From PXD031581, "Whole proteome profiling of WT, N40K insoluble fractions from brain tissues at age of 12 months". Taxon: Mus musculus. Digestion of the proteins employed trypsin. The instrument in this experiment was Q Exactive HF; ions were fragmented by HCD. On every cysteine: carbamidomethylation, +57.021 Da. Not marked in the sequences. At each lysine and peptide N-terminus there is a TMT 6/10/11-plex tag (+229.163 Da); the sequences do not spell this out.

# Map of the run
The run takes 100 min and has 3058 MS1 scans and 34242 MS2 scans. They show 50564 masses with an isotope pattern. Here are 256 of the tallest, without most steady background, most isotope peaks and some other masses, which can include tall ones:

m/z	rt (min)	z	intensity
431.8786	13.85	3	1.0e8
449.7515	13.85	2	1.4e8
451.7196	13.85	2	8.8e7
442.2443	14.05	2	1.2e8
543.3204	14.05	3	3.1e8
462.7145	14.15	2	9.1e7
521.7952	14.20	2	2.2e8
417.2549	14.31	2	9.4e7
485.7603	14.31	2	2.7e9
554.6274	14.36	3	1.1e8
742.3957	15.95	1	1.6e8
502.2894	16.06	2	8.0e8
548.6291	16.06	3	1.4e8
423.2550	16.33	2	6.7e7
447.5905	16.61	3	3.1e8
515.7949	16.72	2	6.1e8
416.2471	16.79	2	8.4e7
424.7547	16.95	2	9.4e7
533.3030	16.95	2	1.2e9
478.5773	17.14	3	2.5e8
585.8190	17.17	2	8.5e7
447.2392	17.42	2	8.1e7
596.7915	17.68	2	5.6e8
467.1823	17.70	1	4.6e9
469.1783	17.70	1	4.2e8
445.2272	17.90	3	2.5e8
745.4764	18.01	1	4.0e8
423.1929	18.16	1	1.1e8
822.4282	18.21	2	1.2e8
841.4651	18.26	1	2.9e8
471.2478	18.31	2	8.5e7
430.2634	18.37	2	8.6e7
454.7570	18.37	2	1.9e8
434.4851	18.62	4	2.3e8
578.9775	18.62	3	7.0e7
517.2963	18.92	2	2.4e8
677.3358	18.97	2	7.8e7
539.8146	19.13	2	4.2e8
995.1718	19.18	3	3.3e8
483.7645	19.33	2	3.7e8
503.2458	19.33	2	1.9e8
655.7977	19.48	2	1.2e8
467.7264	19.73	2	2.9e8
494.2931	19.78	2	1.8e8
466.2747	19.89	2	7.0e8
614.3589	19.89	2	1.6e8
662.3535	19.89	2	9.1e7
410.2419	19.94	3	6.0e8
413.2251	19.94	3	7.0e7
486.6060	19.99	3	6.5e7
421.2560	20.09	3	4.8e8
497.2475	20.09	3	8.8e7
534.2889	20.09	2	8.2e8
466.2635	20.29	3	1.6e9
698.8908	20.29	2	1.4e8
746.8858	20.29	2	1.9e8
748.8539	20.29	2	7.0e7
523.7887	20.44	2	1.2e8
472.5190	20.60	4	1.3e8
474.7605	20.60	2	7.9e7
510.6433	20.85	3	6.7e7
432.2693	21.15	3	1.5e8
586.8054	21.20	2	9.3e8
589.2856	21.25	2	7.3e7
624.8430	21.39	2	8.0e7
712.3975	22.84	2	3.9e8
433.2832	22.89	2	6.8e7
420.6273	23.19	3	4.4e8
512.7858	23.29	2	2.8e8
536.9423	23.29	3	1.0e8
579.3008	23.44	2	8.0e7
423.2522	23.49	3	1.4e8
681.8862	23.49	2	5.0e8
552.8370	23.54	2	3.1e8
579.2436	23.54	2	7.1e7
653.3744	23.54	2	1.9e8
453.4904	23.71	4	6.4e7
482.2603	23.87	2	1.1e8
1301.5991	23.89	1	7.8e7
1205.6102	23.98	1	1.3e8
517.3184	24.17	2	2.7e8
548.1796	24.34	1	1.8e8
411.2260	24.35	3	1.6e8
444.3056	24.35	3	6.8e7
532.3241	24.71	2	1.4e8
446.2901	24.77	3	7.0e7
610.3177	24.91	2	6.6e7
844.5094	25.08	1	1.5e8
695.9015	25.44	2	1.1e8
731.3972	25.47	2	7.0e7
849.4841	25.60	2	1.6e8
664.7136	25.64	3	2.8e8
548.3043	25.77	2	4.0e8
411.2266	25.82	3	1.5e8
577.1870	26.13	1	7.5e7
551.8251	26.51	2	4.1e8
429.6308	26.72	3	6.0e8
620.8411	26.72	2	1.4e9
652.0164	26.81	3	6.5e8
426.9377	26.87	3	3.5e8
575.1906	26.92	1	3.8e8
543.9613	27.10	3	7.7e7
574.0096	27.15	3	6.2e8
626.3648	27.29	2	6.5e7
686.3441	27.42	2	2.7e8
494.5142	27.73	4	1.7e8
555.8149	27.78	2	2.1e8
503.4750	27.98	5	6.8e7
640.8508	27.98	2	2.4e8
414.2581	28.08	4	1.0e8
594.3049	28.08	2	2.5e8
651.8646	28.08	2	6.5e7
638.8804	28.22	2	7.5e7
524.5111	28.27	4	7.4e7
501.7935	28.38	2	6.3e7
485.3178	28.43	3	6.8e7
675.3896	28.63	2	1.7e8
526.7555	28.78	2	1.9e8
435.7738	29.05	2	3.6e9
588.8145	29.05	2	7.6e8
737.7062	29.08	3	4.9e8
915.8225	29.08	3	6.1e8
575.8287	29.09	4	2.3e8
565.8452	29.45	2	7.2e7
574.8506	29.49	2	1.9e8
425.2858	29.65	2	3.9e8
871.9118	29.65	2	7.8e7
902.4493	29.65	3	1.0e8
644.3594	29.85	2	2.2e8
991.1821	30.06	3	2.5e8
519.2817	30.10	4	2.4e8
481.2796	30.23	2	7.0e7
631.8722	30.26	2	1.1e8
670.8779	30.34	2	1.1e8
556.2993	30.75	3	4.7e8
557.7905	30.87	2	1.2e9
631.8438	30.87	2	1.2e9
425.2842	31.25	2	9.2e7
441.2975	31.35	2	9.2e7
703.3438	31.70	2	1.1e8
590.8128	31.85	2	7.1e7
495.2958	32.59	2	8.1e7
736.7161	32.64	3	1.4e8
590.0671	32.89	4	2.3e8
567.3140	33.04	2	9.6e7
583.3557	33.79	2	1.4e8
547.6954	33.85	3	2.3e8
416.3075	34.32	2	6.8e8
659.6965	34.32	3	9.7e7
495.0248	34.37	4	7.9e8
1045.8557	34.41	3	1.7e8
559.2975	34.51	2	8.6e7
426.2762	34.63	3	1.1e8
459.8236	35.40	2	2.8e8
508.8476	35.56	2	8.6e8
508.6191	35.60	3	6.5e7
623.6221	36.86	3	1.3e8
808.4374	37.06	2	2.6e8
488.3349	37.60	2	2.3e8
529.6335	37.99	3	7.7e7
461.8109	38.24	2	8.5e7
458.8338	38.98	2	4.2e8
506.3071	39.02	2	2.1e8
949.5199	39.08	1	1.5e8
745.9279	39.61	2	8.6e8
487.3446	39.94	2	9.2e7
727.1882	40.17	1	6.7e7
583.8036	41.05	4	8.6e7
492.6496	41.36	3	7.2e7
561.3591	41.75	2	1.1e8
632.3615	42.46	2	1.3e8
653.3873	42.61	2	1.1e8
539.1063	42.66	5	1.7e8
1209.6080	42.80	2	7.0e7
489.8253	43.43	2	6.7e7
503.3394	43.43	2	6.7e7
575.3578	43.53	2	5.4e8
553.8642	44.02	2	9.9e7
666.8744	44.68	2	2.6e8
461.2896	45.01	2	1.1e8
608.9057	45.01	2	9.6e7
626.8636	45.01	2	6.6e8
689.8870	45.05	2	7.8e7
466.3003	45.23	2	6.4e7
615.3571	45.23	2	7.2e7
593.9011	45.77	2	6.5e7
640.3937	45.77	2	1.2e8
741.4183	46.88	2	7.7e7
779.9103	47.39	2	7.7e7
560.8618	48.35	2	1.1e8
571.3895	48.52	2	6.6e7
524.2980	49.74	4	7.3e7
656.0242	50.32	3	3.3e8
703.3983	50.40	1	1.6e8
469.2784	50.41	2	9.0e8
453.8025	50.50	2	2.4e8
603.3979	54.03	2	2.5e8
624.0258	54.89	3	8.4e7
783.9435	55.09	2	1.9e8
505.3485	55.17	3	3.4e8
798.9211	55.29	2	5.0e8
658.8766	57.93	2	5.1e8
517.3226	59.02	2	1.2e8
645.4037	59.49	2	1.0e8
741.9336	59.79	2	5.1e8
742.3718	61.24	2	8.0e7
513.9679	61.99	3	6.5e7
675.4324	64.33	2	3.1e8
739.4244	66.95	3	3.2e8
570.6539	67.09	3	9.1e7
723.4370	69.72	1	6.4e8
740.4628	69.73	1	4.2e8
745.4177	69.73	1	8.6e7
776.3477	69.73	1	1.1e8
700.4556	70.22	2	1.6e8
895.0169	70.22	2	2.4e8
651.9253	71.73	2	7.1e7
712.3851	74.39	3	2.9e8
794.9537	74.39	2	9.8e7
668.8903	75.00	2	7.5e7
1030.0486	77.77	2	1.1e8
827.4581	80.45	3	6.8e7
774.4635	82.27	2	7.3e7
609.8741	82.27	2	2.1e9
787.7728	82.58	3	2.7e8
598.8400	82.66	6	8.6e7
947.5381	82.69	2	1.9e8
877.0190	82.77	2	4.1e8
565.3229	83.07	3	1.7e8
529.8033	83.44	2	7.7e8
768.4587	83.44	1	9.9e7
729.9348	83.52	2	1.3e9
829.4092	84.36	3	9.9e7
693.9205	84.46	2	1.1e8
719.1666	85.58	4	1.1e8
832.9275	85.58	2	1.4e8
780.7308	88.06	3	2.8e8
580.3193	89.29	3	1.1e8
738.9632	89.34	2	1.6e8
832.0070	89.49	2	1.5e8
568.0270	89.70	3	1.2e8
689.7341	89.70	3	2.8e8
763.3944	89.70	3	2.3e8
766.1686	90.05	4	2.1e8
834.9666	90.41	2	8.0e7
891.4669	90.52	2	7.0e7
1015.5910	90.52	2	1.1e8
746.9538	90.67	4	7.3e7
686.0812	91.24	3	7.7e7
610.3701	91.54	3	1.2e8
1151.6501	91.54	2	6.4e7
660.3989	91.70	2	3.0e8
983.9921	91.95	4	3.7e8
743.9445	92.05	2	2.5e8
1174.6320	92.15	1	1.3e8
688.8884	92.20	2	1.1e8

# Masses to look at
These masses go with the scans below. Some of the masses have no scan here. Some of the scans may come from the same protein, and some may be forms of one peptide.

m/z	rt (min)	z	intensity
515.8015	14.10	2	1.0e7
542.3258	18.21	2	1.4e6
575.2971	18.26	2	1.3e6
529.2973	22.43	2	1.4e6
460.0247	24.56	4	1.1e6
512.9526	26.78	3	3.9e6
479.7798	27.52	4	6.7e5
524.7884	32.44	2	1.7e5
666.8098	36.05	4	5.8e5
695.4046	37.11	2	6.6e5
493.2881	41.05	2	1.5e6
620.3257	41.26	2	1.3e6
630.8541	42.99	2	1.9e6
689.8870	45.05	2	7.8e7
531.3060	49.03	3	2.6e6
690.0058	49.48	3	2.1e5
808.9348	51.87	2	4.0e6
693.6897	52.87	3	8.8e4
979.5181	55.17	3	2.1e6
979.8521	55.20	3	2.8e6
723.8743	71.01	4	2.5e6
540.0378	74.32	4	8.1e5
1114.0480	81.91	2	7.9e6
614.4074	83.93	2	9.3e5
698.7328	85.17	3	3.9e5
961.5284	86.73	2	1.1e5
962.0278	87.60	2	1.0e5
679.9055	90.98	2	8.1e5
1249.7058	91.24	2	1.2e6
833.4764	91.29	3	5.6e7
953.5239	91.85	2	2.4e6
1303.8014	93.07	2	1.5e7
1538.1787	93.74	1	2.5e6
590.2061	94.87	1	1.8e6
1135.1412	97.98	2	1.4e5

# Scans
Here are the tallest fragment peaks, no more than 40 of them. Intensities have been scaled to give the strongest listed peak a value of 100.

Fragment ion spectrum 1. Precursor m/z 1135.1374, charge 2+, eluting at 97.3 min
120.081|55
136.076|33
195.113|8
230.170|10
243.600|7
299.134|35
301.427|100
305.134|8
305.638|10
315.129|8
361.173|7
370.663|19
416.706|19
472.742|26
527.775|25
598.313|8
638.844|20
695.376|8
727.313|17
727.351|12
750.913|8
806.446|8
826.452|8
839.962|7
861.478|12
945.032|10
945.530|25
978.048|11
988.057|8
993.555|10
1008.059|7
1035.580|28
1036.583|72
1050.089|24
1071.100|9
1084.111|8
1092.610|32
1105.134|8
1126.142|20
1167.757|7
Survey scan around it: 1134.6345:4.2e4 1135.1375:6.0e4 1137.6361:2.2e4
Explained peaks: none
Match: unassigned

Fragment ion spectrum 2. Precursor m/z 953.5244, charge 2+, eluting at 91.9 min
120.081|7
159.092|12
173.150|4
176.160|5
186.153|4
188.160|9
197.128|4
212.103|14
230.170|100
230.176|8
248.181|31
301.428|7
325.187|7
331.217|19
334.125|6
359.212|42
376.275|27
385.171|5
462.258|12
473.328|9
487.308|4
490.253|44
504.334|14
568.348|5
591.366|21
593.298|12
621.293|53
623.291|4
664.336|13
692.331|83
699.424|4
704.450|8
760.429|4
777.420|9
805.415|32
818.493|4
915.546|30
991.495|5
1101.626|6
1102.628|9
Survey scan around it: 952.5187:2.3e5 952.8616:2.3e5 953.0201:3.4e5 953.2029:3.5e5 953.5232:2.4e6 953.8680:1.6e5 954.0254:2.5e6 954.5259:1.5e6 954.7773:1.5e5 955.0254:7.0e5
Explained peaks:
- 230.170: cleaved tag
- 692.331: b4
- 621.293: b3
- 490.253: b2
- 359.212: b1
- 805.415: b5
- 915.546: y6
- 376.275: y1
- 591.366: y3
- 331.217: a1
- 504.334: y2
- 212.103: int. PN
- 664.336: a4
- 159.092: imm W
- 462.258: a2
- 593.298: a3
- 777.420: a5
- 704.450: y4
- 325.187: int. PNL
- 1101.626: y7
- 334.125: int. MMA
- 991.495: b6
- 487.308: y2-NH3
- 818.493: y5
Match: EMMAIWPNLSQK
Assignment confidence: 0.99
Source protein: Voltage-dependent P/Q-type calcium channel subunit alpha-1A (Cacna1a, P97445)

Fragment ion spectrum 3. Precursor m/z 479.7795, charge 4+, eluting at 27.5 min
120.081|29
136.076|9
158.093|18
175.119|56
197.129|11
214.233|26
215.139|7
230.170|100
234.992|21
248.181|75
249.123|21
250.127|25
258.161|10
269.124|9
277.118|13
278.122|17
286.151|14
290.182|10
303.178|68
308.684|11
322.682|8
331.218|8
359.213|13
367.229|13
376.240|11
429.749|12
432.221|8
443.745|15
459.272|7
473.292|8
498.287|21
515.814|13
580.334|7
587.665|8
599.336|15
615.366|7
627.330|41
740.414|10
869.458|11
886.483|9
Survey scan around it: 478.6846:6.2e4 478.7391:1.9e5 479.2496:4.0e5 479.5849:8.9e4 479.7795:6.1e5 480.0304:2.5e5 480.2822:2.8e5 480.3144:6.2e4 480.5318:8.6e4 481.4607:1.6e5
Explained peaks:
- 230.170: cleaved tag
- 303.178: y2
- 175.119: y1
- 627.330: b3-NH3
- 498.287: b2-NH3
- 158.093: y1-NH3
- 443.745: b5++
- 286.151: y2-NH3
- 515.814: y6++
- 359.213: b1
- 869.458: b5-NH3
- 740.414: b4-NH3
- 258.161: b2++
- 886.483: b5
- 322.682: b3++
- 432.221: y3
- 331.218: a1
- 580.334: y7++
- 615.366: int. QKE
- 459.272: y5++
Match: ERELELQKEQR
Assignment confidence: 0.99
Source protein: Spectrin alpha chain, non-erythrocytic 1 (Sptan1, P16546)

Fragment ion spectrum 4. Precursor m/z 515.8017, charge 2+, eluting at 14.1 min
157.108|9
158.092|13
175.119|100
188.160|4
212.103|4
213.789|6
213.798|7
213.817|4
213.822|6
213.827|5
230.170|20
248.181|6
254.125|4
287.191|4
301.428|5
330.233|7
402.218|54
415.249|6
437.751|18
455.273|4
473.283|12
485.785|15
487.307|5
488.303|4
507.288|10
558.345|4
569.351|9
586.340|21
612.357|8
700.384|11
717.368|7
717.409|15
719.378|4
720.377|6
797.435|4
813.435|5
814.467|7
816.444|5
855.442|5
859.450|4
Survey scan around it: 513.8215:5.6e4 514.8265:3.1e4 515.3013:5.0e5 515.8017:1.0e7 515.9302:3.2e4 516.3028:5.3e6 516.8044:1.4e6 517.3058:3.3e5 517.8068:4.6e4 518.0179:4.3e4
Explained peaks:
- 175.119: y1
- 402.218: b2
- 586.340: b4
- 230.170: cleaved tag
- 158.092: y1-NH3
- 700.384: b5
- 507.288: parent-NH3++
- 157.108: y1-H2O
- 612.357: y5-NH3
- 487.307: a3
- 558.345: a4
- 455.273: int. IANR
- 287.191: b1
Match: GDIANRR
Assignment confidence: 0.95
Source protein: Spectrin alpha chain, non-erythrocytic 1 (Sptan1, P16546)

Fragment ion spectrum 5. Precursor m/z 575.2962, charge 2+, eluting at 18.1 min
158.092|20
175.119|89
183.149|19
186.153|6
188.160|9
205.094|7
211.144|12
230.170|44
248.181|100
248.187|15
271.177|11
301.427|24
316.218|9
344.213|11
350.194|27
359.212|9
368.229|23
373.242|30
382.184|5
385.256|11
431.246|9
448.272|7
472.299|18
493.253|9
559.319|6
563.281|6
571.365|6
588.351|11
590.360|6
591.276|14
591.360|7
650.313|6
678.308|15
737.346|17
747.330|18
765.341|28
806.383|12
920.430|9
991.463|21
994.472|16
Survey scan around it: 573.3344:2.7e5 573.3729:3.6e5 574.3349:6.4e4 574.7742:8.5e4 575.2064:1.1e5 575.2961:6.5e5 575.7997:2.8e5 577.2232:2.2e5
Explained peaks:
- 175.119: y1
- 230.170: cleaved tag
- 765.341: b5
- 368.229: y3-NH3
- 158.092: y1-NH3
- 747.330: b5-H2O
- 737.346: a5
- 678.308: b4
- 591.276: b3
- 806.383: y7
- 271.177: y2-NH3
- 344.213: b1
- 385.256: y3
- 316.218: a1
- 431.246: b2
- 650.313: a4
- 563.281: a3
- 559.319: y5
Match: NSCSSPLR
Assignment confidence: 0.99
Source protein: A-kinase anchor protein 10, mitochondrial (Akap10, O88845)

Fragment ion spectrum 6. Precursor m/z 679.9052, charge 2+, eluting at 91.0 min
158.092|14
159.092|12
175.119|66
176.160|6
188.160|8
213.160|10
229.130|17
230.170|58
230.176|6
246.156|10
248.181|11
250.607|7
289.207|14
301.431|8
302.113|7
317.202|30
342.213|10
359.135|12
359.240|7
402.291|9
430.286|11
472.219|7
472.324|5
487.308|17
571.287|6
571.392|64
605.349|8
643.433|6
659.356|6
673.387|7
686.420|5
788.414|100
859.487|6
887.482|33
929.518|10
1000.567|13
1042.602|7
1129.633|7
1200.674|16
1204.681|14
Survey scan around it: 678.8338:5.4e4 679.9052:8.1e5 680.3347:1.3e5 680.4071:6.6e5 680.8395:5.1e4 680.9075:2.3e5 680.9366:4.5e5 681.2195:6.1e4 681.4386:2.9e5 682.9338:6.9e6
Explained peaks:
- 788.414: b5
- 175.119: y1
- 571.392: y5
- 230.170: cleaved tag
- 887.482: b6
- 317.202: b1
- 229.130: y2-NH3
- 487.308: b3
- 158.092: y1-NH3
- 289.207: a1
- 1000.567: b7
- 359.135: int. GWD
- 159.092: imm W
- 430.286: b2
- 246.156: y2
- 929.518: y8
- 342.213: y3-NH3
- 213.160: int. VL
- 402.291: a2
- 472.219: int. LGWD
- 1042.602: y9
- 673.387: b4
- 302.113: int. WD
- 359.240: y3
- 859.487: a6
- 686.420: y6
- 472.324: y4
Match: SLGWDVLLAR
Assignment confidence: 0.99
Source protein: Serine/threonine-protein kinase N1 (Pkn1, P70268)

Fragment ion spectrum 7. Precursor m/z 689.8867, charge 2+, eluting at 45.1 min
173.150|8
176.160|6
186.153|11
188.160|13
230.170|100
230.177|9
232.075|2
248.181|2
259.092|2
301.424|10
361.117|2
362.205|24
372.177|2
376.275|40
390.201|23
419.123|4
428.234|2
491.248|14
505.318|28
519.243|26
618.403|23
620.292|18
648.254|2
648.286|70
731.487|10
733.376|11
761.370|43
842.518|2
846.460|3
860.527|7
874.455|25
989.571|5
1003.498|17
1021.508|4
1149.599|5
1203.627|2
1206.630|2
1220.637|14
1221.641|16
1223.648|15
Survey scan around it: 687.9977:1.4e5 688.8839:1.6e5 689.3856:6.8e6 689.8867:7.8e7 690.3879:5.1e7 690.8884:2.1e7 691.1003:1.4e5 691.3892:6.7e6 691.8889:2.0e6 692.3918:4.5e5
Explained peaks:
- 230.170: cleaved tag
- 648.286: b3
- 761.370: b4
- 376.275: y1
- 505.318: y2
- 519.243: b2
- 874.455: b5
- 362.205: a1
- 618.403: y3
- 390.201: b1
- 620.292: a3
- 1003.498: b6
- 491.248: a2
- 733.376: a4
- 731.487: y4
- 860.527: y5
- 989.571: y6
- 846.460: a5
- 259.092: int. EE
- 842.518: y5-H2O
- 372.177: int. EEL
Match: CEELLEK
Assignment confidence: 0.90
Lower-ranked matches: CEELIEK [0.10]
The I/L forms fit the peaks equally well.
Source protein: Core histone macro-H2A.1 (Macroh2a1, Q9QZQ8) (or a close relative)

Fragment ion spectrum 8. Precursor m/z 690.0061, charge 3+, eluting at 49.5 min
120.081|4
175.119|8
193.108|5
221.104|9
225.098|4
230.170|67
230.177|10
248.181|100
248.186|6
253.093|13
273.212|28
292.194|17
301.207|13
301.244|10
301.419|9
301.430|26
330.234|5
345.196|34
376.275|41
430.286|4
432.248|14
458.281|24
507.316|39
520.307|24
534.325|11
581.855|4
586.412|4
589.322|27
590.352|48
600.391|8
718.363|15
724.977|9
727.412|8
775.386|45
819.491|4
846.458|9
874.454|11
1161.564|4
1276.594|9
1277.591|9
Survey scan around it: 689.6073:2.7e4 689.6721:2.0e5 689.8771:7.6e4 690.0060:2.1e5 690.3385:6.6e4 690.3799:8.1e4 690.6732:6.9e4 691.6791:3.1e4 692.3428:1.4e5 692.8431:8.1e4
Explained peaks:
- 230.170: cleaved tag
- 590.352: y3-CH4SO
- 775.386: b5
- 376.275: y1
- 507.316: y2
- 345.196: b1
- 589.322: b3
- 458.281: b2
- 718.363: b4
- 874.454: b6
- 846.458: a6
- 1277.591: b10 isotope
- 1276.594: b10
- 727.412: y4-CH4SO
- 430.286: a2
- 1161.564: b9
Match: DIMEGVTADDHM[+15.9949]MK picked at isotope +1
Assignment confidence: 0.95
Source protein: DBIRD complex subunit ZNF326 (Znf326, O88291)

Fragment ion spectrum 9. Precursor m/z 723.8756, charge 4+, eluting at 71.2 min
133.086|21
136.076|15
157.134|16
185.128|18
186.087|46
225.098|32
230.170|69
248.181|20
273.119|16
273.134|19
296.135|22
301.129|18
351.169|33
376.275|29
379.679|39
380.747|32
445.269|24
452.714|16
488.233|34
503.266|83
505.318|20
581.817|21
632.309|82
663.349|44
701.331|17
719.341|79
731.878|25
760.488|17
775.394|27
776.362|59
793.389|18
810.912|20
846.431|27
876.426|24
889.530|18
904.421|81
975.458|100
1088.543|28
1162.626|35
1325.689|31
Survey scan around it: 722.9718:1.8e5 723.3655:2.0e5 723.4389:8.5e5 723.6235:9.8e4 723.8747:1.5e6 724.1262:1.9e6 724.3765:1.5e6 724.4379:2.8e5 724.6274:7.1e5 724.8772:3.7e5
Explained peaks:
- 975.458: b8
- 503.266: b3
- 632.309: b4
- 904.421: b7
- 719.341: b5
- 230.170: cleaved tag
- 776.362: b6
- 186.087: int. GQ
- 663.349: y9++
- 1162.626: y8
- 380.747: y4++
- 225.098: int. SH
- 1325.689: y9
- 376.275: y1
- 1088.543: b9
- 846.431: y13++
- 775.394: y11++
- 731.878: y10++
- 876.426: a7
- 445.269: y5++
- 296.135: int. ASH
- 581.817: y8++
- 505.318: y2
- 810.912: y12++
- 273.134: int. HY-CO
- 301.129: int. HY
- 185.128: int. AL
- 889.530: y5
- 760.488: y4
- 701.331: b5-H2O
- 273.119: int. SGQ
- 157.134: int. AL-CO
- 136.076: imm Y
Match: SADESGQALLAASHYASDEVREK
Assignment confidence: 0.99
Source protein: Spectrin alpha chain, non-erythrocytic 1 (Sptan1, P16546)

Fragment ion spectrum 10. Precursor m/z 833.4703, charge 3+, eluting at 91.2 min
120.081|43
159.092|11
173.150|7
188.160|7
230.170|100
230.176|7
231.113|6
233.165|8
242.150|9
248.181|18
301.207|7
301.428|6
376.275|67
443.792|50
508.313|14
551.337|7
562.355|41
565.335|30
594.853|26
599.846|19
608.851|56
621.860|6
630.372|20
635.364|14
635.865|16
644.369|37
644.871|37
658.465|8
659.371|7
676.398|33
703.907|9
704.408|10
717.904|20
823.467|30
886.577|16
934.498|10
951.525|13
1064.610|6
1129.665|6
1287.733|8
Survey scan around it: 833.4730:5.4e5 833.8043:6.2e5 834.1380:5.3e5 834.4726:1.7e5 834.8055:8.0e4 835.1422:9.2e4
Explained peaks:
- 230.170: cleaved tag
- 376.275: y1
- 608.851: b7++
- 443.792: b4++
- 120.081: imm F
- 562.355: y2
- 644.871: b8++ isotope
- 644.369: b8++
- 676.398: y3
- 565.335: b6++
- 823.467: y4
- 717.904: b9++
- 599.846: b7-H2O++
- 886.577: b4
- 635.865: b8-H2O++ isotope
- 508.313: b5++
- 635.364: b8-H2O++
- 951.525: y5
- 159.092: imm W
- 934.498: y5-NH3
- 242.150: int. LQ
- 658.465: b2
- 1287.733: b8
- 659.371: y3-NH3
- 301.207: b1
- 1064.610: y6
- 1129.665: b6
Match: AKLDENSAFLQFNWK
Assignment confidence: 0.99
Source protein: Spectrin alpha chain, non-erythrocytic 1 (Sptan1, P16546)

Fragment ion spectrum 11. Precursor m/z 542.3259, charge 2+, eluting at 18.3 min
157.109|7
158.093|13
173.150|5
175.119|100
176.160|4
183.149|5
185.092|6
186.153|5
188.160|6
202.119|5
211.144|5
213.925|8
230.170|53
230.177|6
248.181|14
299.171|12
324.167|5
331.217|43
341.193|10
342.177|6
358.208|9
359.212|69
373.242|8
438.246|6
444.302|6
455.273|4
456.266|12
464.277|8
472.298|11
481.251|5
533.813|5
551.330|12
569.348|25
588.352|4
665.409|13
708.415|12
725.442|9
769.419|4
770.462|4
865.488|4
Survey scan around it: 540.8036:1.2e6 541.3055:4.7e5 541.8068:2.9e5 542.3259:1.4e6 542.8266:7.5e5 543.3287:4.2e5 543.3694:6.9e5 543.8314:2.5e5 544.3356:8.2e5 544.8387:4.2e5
Explained peaks:
- 175.119: y1
- 359.212: b1
- 230.170: cleaved tag
- 331.217: y2
- 569.348: b3
- 158.093: y1-NH3
- 551.330: int. PLPSR
- 456.266: b2
- 708.415: y6-NH3
- 341.193: int. PSR
- 725.442: y6
- 157.109: y1-H2O
- 185.092: int. PS
- 183.149: int. PL-CO
- 533.813: parent-NH3++
- 211.144: int. PL
- 455.273: b6++
Match: EPLPSRR
Assignment confidence: 0.98
Source protein: RNA-binding motif protein, X chromosome (Rbmx, Q9WV02) (or a close relative)

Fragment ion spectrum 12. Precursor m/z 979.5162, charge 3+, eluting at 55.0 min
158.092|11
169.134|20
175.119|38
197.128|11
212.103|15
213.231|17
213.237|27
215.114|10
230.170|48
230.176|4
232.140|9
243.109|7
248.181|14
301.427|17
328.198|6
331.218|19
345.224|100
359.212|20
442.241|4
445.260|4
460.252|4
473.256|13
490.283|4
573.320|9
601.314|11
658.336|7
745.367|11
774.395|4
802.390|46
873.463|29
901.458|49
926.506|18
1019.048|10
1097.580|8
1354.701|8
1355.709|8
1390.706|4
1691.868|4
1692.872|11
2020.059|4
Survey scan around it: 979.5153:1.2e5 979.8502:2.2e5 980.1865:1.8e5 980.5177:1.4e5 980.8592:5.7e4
Explained peaks:
- 345.224: y3
- 901.458: b7
- 230.170: cleaved tag
- 802.390: b6
- 175.119: y1
- 873.463: a7
- 169.134: int. VP-CO
- 359.212: b1
- 331.218: a1
- 926.506: y8
- 212.103: int. PN
- 473.256: b2
- 745.367: b5
- 601.314: b3
- 197.128: int. VP
- 158.092: y1-NH3
- 215.114: y2-NH3
- 232.140: y2
- 573.320: a3
- 1355.709: y12-NH3 isotope
- 1354.701: y12-NH3
- 1097.580: b9
- 243.109: int. NQ
- 658.336: b4
- 328.198: y3-NH3
- 774.395: a6
- 460.252: y4
- 442.241: y4-H2O
- 445.260: a2
Match: ENQGSGVPVSGPNLSTTRPIQQDLGR
Assignment confidence: 0.99
Source protein: Voltage-dependent P/Q-type calcium channel subunit alpha-1A (Cacna1a, P97445)

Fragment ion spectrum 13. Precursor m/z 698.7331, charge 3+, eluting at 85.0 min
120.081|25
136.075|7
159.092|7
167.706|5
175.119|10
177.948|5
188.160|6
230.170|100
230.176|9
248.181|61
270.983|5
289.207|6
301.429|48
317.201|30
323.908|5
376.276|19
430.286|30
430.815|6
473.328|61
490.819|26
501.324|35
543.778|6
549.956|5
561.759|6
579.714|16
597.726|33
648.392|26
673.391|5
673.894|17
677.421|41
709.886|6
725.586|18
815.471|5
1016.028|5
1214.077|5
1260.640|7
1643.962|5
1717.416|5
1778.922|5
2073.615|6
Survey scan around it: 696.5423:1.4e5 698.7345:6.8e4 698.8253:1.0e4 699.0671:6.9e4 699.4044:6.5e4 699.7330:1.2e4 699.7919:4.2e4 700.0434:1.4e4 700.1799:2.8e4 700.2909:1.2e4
Explained peaks:
- 230.170: cleaved tag
- 473.328: y2
- 677.421: y4
- 501.324: b3
- 430.286: b2
- 317.201: b1
- 648.392: b4
- 120.081: imm F
- 376.276: y1
- 289.207: a1
Match: SIAFPSIGSGRN[+0.9840]GFPK
Assignment confidence: 0.85
Source protein: Core histone macro-H2A.1 (Macroh2a1, Q9QZQ8)

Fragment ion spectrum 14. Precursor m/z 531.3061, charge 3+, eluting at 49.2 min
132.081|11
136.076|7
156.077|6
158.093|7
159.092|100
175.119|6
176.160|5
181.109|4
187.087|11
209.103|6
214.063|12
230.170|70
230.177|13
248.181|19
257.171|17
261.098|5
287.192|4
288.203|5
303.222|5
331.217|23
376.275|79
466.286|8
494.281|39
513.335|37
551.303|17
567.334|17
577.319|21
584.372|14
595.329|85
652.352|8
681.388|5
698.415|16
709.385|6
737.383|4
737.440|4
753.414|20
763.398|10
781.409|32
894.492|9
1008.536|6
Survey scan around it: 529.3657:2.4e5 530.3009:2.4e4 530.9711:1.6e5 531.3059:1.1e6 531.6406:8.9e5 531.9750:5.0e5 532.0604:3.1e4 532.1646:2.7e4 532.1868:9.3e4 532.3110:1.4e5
Explained peaks:
- 159.092: imm W
- 595.329: b3
- 376.275: y1
- 230.170: cleaved tag
- 494.281: b2
- 513.335: y2
- 781.409: b4
- 331.217: b1
- 577.319: b3-H2O
- 753.414: a4
- 567.334: a3
- 257.171: y2++
- 698.415: y4
- 584.372: y3
- 763.398: b4-H2O
- 894.492: b5
- 466.286: a2
- 136.076: imm Y
- 209.103: int. AH
- 1008.536: b6
- 303.222: a1
- 681.388: y4-NH3
- 181.109: int. AH-CO
Match: TYTWLNAHK
Assignment confidence: 0.99
Source protein: CD109 antigen (Cd109, Q8R422)

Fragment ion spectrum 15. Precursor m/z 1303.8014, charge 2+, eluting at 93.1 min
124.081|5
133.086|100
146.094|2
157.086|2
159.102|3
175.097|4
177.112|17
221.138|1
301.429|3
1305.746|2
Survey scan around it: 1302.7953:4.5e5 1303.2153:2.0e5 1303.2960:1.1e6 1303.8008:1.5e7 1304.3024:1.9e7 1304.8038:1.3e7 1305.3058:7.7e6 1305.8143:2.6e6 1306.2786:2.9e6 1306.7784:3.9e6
Explained peaks: none
Match: unassigned

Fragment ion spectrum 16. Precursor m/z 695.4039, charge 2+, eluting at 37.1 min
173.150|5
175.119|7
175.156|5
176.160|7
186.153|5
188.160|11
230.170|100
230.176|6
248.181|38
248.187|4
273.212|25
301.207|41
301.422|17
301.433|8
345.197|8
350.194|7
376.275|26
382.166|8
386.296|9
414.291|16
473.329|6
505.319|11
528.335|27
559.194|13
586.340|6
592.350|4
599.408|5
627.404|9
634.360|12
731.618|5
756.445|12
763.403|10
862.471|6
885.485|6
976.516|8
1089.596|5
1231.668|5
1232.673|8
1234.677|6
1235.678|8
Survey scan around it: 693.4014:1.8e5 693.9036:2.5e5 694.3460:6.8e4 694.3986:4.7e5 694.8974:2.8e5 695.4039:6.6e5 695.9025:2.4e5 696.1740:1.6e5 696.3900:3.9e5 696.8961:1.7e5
Explained peaks:
- 230.170: cleaved tag
- 301.207: b1
- 528.335: b3
- 376.275: y1
- 273.212: a1
- 414.291: b2
- 634.360: y3
- 756.445: b5
- 505.319: y2
- 763.403: y4
- 386.296: a2
- 627.404: b4
- 976.516: y6
- 862.471: y5
- 885.485: b6
- 599.408: a4
- 1089.596: y7
Match: AINVQ[+0.9840]EEK
Assignment confidence: 0.99
Source protein: Spectrin alpha chain, non-erythrocytic 1 (Sptan1, P16546)

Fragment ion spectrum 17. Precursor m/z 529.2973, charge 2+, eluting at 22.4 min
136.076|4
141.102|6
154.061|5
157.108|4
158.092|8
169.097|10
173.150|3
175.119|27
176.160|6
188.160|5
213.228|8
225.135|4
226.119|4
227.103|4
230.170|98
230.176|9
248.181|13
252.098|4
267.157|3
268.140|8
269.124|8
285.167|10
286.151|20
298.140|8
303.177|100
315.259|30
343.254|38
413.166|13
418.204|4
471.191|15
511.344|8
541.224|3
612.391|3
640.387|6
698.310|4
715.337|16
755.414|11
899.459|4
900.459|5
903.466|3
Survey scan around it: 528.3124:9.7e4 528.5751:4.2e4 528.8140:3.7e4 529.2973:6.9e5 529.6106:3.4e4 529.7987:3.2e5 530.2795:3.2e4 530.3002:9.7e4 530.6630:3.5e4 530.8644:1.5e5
Explained peaks:
- 303.177: y2
- 230.170: cleaved tag
- 343.254: b1
- 315.259: a1
- 175.119: y1
- 286.151: y2-NH3
- 715.337: y6
- 413.166: int. PAEN[+0.9840]
- 755.414: b5
- 285.167: y2-H2O
- 169.097: int. PA
- 511.344: b3
- 158.092: y1-NH3
- 298.140: int. PAE
- 640.387: b4
- 141.102: int. PA-CO
- 698.310: y6-NH3
- 418.204: y3
- 157.108: y1-H2O
- 612.391: a4
- 541.224: int. PAEN[+0.9840]Q
Match: LPAEN[+0.9840]QR
Assignment confidence: 0.99
Source protein: Voltage-dependent P/Q-type calcium channel subunit alpha-1A (Cacna1a, P97445)

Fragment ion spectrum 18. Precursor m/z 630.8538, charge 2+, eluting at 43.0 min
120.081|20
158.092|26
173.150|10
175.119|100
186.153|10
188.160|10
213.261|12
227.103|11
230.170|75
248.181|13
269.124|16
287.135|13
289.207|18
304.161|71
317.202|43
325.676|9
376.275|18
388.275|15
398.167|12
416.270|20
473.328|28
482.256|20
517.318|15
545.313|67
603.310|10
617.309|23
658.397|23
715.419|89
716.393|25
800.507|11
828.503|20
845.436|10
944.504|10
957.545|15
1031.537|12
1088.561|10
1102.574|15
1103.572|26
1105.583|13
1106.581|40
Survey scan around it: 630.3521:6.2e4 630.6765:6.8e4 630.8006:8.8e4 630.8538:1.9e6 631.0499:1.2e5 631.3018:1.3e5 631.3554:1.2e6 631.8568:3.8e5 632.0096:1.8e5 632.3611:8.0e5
Explained peaks:
- 175.119: y1
- 715.419: b5
- 230.170: cleaved tag
- 304.161: y2
- 545.313: b3
- 317.202: b1
- 158.092: y1-NH3
- 716.393: y6
- 658.397: b4
- 416.270: b2
- 828.503: b6
- 289.207: a1
- 517.318: a3
- 388.275: a2
- 957.545: b7
- 287.135: y2-NH3
- 800.507: a6
- 845.436: y7
- 603.310: y5
- 944.504: y8
Match: SVELGLEER
Assignment confidence: 0.99
Source protein: Adenylate cyclase type 5 (Adcy5, P84309)

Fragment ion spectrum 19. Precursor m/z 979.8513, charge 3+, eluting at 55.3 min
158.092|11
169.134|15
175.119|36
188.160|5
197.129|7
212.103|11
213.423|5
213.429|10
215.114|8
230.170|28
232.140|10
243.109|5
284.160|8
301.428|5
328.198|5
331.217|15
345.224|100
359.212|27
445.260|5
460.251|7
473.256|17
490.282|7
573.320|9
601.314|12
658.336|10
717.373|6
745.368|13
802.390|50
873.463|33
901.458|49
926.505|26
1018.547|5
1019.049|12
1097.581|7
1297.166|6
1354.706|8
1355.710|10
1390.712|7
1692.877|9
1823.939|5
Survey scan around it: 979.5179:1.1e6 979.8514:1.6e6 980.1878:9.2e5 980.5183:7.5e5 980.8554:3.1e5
Explained peaks:
- 345.224: y3
- 802.390: b6
- 901.458: b7
- 175.119: y1
- 873.463: a7
- 230.170: cleaved tag
- 359.212: b1
- 926.505: y8
- 473.256: b2
- 331.217: a1
- 169.134: int. VP-CO
- 745.368: b5
- 601.314: b3
- 1019.049: y19++ isotope
- 158.092: y1-NH3
- 212.103: int. PN
- 1355.710: y12-NH3 isotope
- 232.140: y2
- 658.336: b4
- 573.320: a3
- 215.114: y2-NH3
- 284.160: int. PVS
- 1354.706: y12-NH3
- 1097.581: b9
- 197.129: int. VP
- 460.251: y4
- 717.373: a5
- 243.109: int. NQ
- 445.260: a2
- 1018.547: y19++
- 328.198: y3-NH3
Match: ENQGSGVPVSGPNLSTTRPIQQDLGR picked at isotope +1
Assignment confidence: 0.75
Lower-ranked matches: ENQGSGVPVSGPN[+0.9840]LSTTRPIQQDLGR [0.10]
A deamidated peptide is hard to tell from a heavier isotope of the unmodified one.
Source protein: Voltage-dependent P/Q-type calcium channel subunit alpha-1A (Cacna1a, P97445)

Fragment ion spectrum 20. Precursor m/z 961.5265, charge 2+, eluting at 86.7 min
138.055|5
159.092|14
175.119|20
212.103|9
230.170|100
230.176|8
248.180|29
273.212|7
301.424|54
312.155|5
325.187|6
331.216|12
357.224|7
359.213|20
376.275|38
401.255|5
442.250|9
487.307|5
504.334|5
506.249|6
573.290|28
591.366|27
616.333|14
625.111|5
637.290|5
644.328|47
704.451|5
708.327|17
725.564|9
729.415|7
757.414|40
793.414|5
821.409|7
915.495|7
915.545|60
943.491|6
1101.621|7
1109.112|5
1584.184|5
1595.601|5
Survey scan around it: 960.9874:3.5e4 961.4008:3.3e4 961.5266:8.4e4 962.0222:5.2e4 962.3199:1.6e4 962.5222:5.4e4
Relative to scan 2, the neutral mass is about 16.00 Da heavier. Recurring here: that scan's b1, y1, y2, y3, y4, y6 and y7. Shifted by that mass: scan 2's b2 to 506.249, b3 to 637.290, b4 to 708.327, b5 to 821.409.
Explained peaks:
- 230.170: cleaved tag
- 915.545: y6
- 644.328: b4-CH4SO
- 757.414: b5-CH4SO
- 376.275: y1
- 573.290: b3-CH4SO
- 591.366: y3
- 359.213: b1
- 708.327: b4
- 159.092: imm W
- 331.216: a1
- 442.250: b2-CH4SO
- 821.409: b5
- 1101.621: y7
- 943.491: b6-CH4SO
- 325.187: int. PNL
- 506.249: b2
- 704.451: y4
- 504.334: y2
- 637.290: b3
- 487.307: y2-NH3
- 793.414: a5
Match: EM[+15.9949]MAIWPNLSQK
Assignment confidence: 0.85
Source protein: Voltage-dependent P/Q-type calcium channel subunit alpha-1A (Cacna1a, P97445)

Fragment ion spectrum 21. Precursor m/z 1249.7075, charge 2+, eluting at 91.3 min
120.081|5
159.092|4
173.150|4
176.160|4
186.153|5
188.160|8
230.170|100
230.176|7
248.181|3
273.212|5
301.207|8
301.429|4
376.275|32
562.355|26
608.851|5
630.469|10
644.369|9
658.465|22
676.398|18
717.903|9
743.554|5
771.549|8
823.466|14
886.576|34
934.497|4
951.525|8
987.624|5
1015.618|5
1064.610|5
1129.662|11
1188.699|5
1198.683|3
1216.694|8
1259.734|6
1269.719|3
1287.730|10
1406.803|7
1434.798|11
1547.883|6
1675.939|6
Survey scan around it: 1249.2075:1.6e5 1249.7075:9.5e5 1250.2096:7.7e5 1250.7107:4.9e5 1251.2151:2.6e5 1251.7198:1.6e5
Same neutral mass as scan 10, at another charge and at about the same time. Recurring here: scan 10's b8++, b9++, y1, y2, y3, y4, y5 and y6.
Explained peaks:
- 230.170: cleaved tag
- 886.576: b4
- 376.275: y1
- 562.355: y2
- 658.465: b2
- 676.398: y3
- 823.466: y4
- 1434.798: b9
- 1129.662: b6
- 630.469: a2
- 1287.730: b8
- 717.903: b9++
- 644.369: b8++
- 301.207: b1
- 1216.694: b7
- 951.525: y5
- 771.549: b3
- 1406.803: a9
- 1259.734: a8
- 1675.939: b11
- 1547.883: b10
- 743.554: a3
- 1188.699: a7
- 273.212: a1
- 608.851: b7++
- 1015.618: b5
- 1064.610: y6
- 120.081: imm F
- 987.624: a5
- 934.497: y5-NH3
- 159.092: imm W
- 1269.719: b8-H2O
- 1198.683: b7-H2O
Match: AKLDENSAFLQFNWK
Assignment confidence: 0.99
Source protein: Spectrin alpha chain, non-erythrocytic 1 (Sptan1, P16546)

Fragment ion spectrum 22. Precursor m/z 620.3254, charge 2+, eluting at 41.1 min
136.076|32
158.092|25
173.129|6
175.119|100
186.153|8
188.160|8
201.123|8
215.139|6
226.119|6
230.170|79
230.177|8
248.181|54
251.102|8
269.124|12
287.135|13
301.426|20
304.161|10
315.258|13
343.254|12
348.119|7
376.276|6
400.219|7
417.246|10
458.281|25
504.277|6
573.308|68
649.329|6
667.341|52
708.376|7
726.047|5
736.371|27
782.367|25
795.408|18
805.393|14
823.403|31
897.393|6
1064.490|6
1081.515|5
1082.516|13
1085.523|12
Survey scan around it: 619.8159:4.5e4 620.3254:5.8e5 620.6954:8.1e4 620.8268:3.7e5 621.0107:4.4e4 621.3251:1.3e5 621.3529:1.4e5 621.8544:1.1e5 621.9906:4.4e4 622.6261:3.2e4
Explained peaks:
- 175.119: y1
- 230.170: cleaved tag
- 573.308: b3
- 667.341: y5
- 136.076: imm Y
- 823.403: b5
- 736.371: b4
- 158.092: y1-NH3
- 782.367: y6
- 458.281: b2
- 795.408: a5
- 805.393: b5-H2O
- 315.258: a1
- 287.135: y2-NH3
- 343.254: b1
- 304.161: y2
- 417.246: y3
- 201.123: int. SL
- 251.102: int. YS
- 400.219: y3-NH3
- 708.376: a4
- 649.329: y5-H2O
- 173.129: int. SL-CO
- 897.393: y7
- 504.277: y4
Match: LDDYSLER
Assignment confidence: 0.99
Source protein: Voltage-dependent P/Q-type calcium channel subunit alpha-1A (Cacna1a, P97445)

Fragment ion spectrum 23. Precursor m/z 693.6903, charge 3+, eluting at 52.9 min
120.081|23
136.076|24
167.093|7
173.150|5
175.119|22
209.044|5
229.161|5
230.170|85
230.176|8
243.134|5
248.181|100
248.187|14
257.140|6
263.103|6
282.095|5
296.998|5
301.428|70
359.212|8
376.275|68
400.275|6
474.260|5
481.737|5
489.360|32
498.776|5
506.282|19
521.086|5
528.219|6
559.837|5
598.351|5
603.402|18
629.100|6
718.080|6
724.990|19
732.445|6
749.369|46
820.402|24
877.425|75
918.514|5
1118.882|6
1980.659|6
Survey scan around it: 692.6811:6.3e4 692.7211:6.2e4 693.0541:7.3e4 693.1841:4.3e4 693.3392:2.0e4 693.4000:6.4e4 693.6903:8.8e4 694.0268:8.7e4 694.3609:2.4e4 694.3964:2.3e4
Explained peaks:
- 230.170: cleaved tag
- 877.425: b6
- 376.275: y1
- 749.369: b4
- 489.360: y2
- 820.402: b5
- 120.081: imm F
- 506.282: b2
- 603.402: y3
- 359.212: b1
- 263.103: int. FD
- 732.445: y4
- 918.514: y6
Match: Q[+0.9840]FQDAGHFDAENIK
Assignment confidence: 0.99
Source protein: Spectrin alpha chain, non-erythrocytic 1 (Sptan1, P16546)

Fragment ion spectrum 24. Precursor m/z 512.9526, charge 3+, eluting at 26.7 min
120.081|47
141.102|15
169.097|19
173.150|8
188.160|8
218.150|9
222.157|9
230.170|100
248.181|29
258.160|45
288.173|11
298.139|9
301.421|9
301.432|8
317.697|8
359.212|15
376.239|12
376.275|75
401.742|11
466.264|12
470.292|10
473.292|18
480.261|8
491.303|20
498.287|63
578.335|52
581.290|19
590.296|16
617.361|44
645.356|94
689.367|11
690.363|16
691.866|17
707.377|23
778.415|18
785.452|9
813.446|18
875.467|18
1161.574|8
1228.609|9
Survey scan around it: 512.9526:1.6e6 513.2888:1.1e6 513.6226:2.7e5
Explained peaks:
- 230.170: cleaved tag
- 645.356: b3-NH3
- 376.275: y1
- 498.287: b2-NH3
- 578.335: y3
- 120.081: imm F
- 258.160: b2++
- 707.377: y4
- 491.303: y2
- 169.097: int. PA
- 581.290: b8++
- 813.446: b5-NH3
- 875.467: y6
- 473.292: y2-H2O
- 778.415: y5
- 141.102: int. PA-CO
- 359.212: b1
- 689.367: y4-H2O
- 298.139: int. PAE
- 1161.574: b8
- 480.261: b6++
Match: ERFPAESDK
Assignment confidence: 0.99
Source protein: Calcium-binding and coiled-coil domain-containing protein 1 (Calcoco1, Q8CGU1)

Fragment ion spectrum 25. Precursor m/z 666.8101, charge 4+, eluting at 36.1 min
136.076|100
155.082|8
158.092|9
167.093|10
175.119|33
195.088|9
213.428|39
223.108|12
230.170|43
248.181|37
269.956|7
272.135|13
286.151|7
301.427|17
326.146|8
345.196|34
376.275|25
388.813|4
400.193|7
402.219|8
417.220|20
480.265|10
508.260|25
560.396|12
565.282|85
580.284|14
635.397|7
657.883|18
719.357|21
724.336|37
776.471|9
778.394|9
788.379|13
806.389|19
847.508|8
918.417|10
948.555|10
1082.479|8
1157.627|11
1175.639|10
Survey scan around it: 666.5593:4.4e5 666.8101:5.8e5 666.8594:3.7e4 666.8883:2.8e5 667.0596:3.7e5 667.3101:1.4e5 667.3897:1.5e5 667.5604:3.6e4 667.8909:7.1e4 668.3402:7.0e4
Explained peaks:
- 136.076: imm Y
- 565.282: b3
- 230.170: cleaved tag
- 724.336: y7
- 345.196: b1
- 175.119: y1
- 508.260: b2
- 719.357: b5
- 417.220: y4
- 806.389: b6
- 580.284: y5
- 788.379: b6-H2O
- 272.135: int. DR
- 918.417: y9
- 480.265: a2
- 167.093: int. GH-CO
- 778.394: a6
- 158.092: y1-NH3
- 195.088: int. GH
- 155.082: int. GP
- 286.151: y2-NH3
- 400.193: y4-NH3
Match: DYGPGSYGGLDRDYGHGSYGGQR picked at isotope +1
Assignment confidence: 0.90
Source protein: DBIRD complex subunit ZNF326 (Znf326, O88291)

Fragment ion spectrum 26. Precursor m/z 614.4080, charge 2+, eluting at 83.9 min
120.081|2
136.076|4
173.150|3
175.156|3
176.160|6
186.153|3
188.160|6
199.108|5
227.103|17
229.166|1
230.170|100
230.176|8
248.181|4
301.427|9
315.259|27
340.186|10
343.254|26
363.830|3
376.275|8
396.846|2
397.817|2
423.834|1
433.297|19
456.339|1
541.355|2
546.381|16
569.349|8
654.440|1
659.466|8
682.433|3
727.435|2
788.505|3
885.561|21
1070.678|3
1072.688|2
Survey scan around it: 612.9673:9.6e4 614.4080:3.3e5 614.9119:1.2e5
Explained peaks:
- 230.170: cleaved tag
- 315.259: a1
- 343.254: b1
- 885.561: y6
- 433.297: y2
- 227.103: int. PE
- 546.381: y3
- 340.186: int. PEI
- 659.466: y4
- 376.275: y1
- 569.349: b3
- 199.108: int. PE-CO
- 682.433: b4
- 788.505: y5
- 541.355: a3
- 654.440: a4
Match: LPEILGK
Assignment confidence: 0.99
Source protein: MSL complex subunit 3 (Msl3, Q9WVG9) (or a close relative)

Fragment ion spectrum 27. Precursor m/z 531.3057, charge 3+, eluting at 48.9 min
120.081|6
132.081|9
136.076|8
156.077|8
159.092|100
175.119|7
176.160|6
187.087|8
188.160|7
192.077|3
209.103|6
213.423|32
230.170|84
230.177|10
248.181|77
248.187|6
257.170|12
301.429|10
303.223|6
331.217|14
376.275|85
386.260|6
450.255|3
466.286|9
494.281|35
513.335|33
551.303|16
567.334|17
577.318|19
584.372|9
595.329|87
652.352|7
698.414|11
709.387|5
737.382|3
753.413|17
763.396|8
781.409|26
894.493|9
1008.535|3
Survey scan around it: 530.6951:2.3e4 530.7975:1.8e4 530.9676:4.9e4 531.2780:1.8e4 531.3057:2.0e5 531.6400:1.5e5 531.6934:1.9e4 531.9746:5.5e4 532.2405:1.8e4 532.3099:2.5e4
Same precursor as scan 14 and at about the same time. Recurring here: scan 14's b4, b5, b6, y1, y2, y2++, y3 and y4.
Explained peaks:
- 159.092: imm W
- 595.329: b3
- 376.275: y1
- 230.170: cleaved tag
- 494.281: b2
- 513.335: y2
- 781.409: b4
- 577.318: b3-H2O
- 567.334: a3
- 753.413: a4
- 331.217: b1
- 257.170: y2++
- 698.414: y4
- 894.493: b5
- 466.286: a2
- 584.372: y3
- 763.396: b4-H2O
- 136.076: imm Y
- 209.103: int. AH
- 303.223: a1
- 1008.535: b6
Match: TYTWLNAHK
Assignment confidence: 0.99
Source protein: CD109 antigen (Cd109, Q8R422)

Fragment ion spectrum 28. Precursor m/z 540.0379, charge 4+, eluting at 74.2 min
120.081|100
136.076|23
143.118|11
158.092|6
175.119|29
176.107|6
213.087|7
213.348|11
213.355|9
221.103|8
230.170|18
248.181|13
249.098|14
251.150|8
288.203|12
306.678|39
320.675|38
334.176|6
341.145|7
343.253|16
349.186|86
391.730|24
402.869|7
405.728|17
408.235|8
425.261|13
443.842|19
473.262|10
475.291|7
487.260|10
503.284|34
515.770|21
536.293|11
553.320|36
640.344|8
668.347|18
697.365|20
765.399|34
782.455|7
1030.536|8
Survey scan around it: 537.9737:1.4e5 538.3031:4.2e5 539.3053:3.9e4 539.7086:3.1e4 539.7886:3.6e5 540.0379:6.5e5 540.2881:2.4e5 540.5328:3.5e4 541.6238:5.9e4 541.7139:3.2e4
Explained peaks:
- 120.081: imm F
- 349.186: b4++
- 320.675: b3++
- 553.320: y4
- 765.399: y6
- 503.284: b2
- 175.119: y1
- 136.076: imm Y
- 515.770: b7++
- 697.365: b4
- 230.170: cleaved tag
- 668.347: y5
- 405.728: b5++
- 343.253: b1
- 425.261: y3
- 288.203: y2
- 536.293: y4-NH3
- 487.260: b6++
- 251.150: int. HL
- 408.235: y3-NH3
- 640.344: b3
- 1030.536: b7
- 213.087: int. PD
- 341.145: int. PDQ
- 475.291: a2
- 334.176: int. GLY
- 158.092: y1-NH3
Match: LCHGLYGIFTPDQHLR picked at isotope +1
Assignment confidence: 0.99
Source protein: Serine/threonine-protein phosphatase 4 regulatory subunit 4 (Ppp4r4, Q8C0Y0)

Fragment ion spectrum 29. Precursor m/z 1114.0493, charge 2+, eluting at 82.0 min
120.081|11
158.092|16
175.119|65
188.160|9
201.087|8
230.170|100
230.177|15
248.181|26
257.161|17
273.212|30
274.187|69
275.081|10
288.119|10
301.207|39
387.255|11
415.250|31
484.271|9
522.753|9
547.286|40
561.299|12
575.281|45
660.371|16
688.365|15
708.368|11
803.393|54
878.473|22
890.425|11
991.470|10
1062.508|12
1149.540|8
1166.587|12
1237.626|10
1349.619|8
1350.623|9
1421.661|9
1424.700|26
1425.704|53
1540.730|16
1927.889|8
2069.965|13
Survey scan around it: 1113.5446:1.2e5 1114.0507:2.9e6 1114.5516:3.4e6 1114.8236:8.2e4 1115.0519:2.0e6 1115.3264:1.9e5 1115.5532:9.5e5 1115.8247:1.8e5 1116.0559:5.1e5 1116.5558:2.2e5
Explained peaks:
- 230.170: cleaved tag
- 274.187: y2
- 175.119: y1
- 803.393: b5
- 575.281: b3
- 547.286: a3
- 301.207: b1
- 415.250: b2
- 273.212: a1
- 1424.700: y14
- 878.473: y8
- 257.161: y2-NH3
- 660.371: a4
- 158.092: y1-NH3
- 688.365: b4
- 1062.508: b8
- 561.299: y5
- 120.081: imm F
- 890.425: b6
- 708.368: y6
- 387.255: a2
- 991.470: b7
- 288.119: int. SAE
- 275.081: int. NC
- 1350.623: b11 isotope
- 201.087: int. AE
- 1149.540: b9
- 1349.619: b11
Match: ANCIDSTASAEAVFASEVR
Assignment confidence: 0.99
Source protein: RNA 2'-O-methyltransferase FBLL1 (Fbll1, Q80WS3)

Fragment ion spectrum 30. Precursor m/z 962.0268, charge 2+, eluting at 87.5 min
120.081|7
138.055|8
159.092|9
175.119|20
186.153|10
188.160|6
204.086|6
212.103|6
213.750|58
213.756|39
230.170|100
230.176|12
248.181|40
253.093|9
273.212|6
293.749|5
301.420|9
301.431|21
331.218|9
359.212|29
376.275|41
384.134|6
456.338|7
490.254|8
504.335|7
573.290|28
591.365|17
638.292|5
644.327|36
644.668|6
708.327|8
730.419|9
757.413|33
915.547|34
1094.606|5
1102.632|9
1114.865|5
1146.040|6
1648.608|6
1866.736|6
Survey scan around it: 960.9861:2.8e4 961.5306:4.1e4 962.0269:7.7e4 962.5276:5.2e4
Explained peaks:
- 230.170: cleaved tag
- 376.275: y1
- 644.327: b4-CH4SO
- 915.547: y6
- 757.413: b5-CH4SO
- 359.212: b1
- 573.290: b3-CH4SO
- 591.365: y3
- 331.218: a1
- 159.092: imm W
- 490.254: b2
- 708.327: b4
- 504.335: y2
Match: EMM[+15.9949]AIWPNLSQK picked at isotope +1
Assignment confidence: 0.98
Source protein: Voltage-dependent P/Q-type calcium channel subunit alpha-1A (Cacna1a, P97445)

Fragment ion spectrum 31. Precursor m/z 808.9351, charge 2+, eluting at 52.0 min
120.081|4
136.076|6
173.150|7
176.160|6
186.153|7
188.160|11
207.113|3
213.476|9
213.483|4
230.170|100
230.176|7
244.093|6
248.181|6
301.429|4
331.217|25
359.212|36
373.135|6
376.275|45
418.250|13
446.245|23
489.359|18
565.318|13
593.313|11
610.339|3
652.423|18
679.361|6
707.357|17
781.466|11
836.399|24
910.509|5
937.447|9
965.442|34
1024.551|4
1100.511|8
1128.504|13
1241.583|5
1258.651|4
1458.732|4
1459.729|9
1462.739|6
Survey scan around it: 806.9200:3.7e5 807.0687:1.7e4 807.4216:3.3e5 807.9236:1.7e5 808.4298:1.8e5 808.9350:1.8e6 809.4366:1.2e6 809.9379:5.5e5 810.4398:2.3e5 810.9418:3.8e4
Explained peaks:
- 230.170: cleaved tag
- 376.275: y1
- 359.212: b1
- 965.442: b6
- 331.217: a1
- 836.399: b5
- 446.245: b2
- 489.359: y2
- 652.423: y3
- 707.357: b4
- 1128.504: b7
- 418.250: a2
- 565.318: a3
- 781.466: y4
- 593.313: b3
- 937.447: a6
- 1100.511: a7
- 136.076: imm Y
- 679.361: a4
- 244.093: int. NE
- 373.135: int. NEE
- 1241.583: b8
- 910.509: y5
- 1024.551: y6
- 1258.651: y8
- 120.081: imm F
Match: ESFNEEYLK
Assignment confidence: 0.99
Source protein: Acid sphingomyelinase-like phosphodiesterase 3b (Smpdl3b, P58242)

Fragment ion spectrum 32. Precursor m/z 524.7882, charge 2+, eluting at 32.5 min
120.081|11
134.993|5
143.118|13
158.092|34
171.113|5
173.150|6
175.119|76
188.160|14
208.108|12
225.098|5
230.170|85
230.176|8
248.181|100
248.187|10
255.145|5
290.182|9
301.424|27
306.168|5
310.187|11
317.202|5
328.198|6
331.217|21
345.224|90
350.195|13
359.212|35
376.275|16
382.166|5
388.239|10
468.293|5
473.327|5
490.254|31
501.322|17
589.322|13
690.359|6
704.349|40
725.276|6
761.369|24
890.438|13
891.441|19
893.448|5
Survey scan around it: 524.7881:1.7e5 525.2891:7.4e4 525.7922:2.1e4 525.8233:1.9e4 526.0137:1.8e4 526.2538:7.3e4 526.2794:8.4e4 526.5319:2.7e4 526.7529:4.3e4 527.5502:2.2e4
Explained peaks:
- 345.224: y3
- 230.170: cleaved tag
- 175.119: y1
- 704.349: b4
- 359.212: b1
- 158.092: y1-NH3
- 490.254: b2
- 761.369: b5
- 331.217: a1
- 143.118: int. GL-CO
- 589.322: b3
- 690.359: y6
- 328.198: y3-NH3
- 171.113: int. GL
Match: EMVDGLR
Assignment confidence: 0.99
Source protein: MSL complex subunit 3 (Msl3, Q9WVG9)

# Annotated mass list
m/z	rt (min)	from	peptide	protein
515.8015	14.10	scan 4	GDIANRR	Sptan1
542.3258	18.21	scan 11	EPLPSRR	Rbmx (or a close relative)
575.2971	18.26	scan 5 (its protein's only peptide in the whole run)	NSCSSPLR	Akap10 (rests on one peptide)
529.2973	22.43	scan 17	LPAEN[+0.9840]QR	Cacna1a
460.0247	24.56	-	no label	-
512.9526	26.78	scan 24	ERFPAESDK	Calcoco1
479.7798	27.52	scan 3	ERELELQKEQR	Sptan1
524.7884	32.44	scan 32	EMVDGLR	Msl3
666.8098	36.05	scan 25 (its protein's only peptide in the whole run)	DYGPGSYGGLDRDYGHGSYGGQR picked at isotope +1	Znf326 (rests on one peptide)
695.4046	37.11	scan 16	AINVQ[+0.9840]EEK	Sptan1
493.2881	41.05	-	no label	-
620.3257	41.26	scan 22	LDDYSLER	Cacna1a
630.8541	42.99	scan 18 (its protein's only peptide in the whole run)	SVELGLEER	Adcy5 (rests on one peptide)
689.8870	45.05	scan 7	CEELLEK	Macroh2a1 (or a close relative)
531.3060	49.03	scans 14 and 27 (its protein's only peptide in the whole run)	TYTWLNAHK	Cd109 (rests on one peptide)
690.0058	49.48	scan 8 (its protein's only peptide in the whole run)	DIMEGVTADDHM[+15.9949]MK picked at isotope +1	Znf326 (rests on one peptide)
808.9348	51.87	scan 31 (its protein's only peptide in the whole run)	ESFNEEYLK	Smpdl3b (rests on one peptide)
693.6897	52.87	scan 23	Q[+0.9840]FQDAGHFDAENIK	Sptan1
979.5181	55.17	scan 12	ENQGSGVPVSGPNLSTTRPIQQDLGR	Cacna1a
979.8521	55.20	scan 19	ENQGSGVPVSGPNLSTTRPIQQDLGR picked at isotope +1 (uncertain)	Cacna1a
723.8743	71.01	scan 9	SADESGQALLAASHYASDEVREK	Sptan1
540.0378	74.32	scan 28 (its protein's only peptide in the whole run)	LCHGLYGIFTPDQHLR picked at isotope +1	Ppp4r4 (rests on one peptide)
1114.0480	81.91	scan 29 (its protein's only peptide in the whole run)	ANCIDSTASAEAVFASEVR	Fbll1 (rests on one peptide)
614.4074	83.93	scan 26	LPEILGK	Msl3 (or a close relative)
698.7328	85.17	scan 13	SIAFPSIGSGRN[+0.9840]GFPK	Macroh2a1
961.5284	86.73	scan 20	EM[+15.9949]MAIWPNLSQK	Cacna1a
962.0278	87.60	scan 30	EMM[+15.9949]AIWPNLSQK picked at isotope +1	Cacna1a
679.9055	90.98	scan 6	SLGWDVLLAR	Pkn1
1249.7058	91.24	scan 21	AKLDENSAFLQFNWK	Sptan1
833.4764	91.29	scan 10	AKLDENSAFLQFNWK	Sptan1
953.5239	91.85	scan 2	EMMAIWPNLSQK	Cacna1a
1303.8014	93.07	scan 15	no label	-
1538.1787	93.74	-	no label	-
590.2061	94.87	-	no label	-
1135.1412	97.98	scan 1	no label	-

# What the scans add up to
- Scans 2, 12, 17, 19, 20, 22 and 30: 4 peptides of Voltage-dependent P/Q-type calcium channel subunit alpha-1A (Cacna1a, P97445). These scans cover residues 989-1014, 1877-1888, 2048-2054 and 2087-2094 of its 2368 residues.
- Scans 3, 4, 9, 10, 16, 21 and 23: 6 peptides of Spectrin alpha chain, non-erythrocytic 1 (Sptan1, P16546). These scans cover residues 419-441, 743-756, 1493-1500, 1520-1526, 1970-1984 and 2188-2198 of its 2472 residues.
- Scans 7 and 13: 2 peptides of Core histone macro-H2A.1 (Macroh2a1, Q9QZQ8). These scans cover residues 283-289 and 305-320 of its 369 residues. 1 of the peptides could also come from a close relative.
- Scans 8 and 25: 2 peptides of DBIRD complex subunit ZNF326 (Znf326, O88291). These scans cover residues 25-47 and 388-401 of its 580 residues.
- Scans 26 and 32: 2 peptides of MSL complex subunit 3 (Msl3, Q9WVG9). These scans cover residues 260-266 and 467-473 of its 525 residues. 1 of the peptides could also come from a close relative.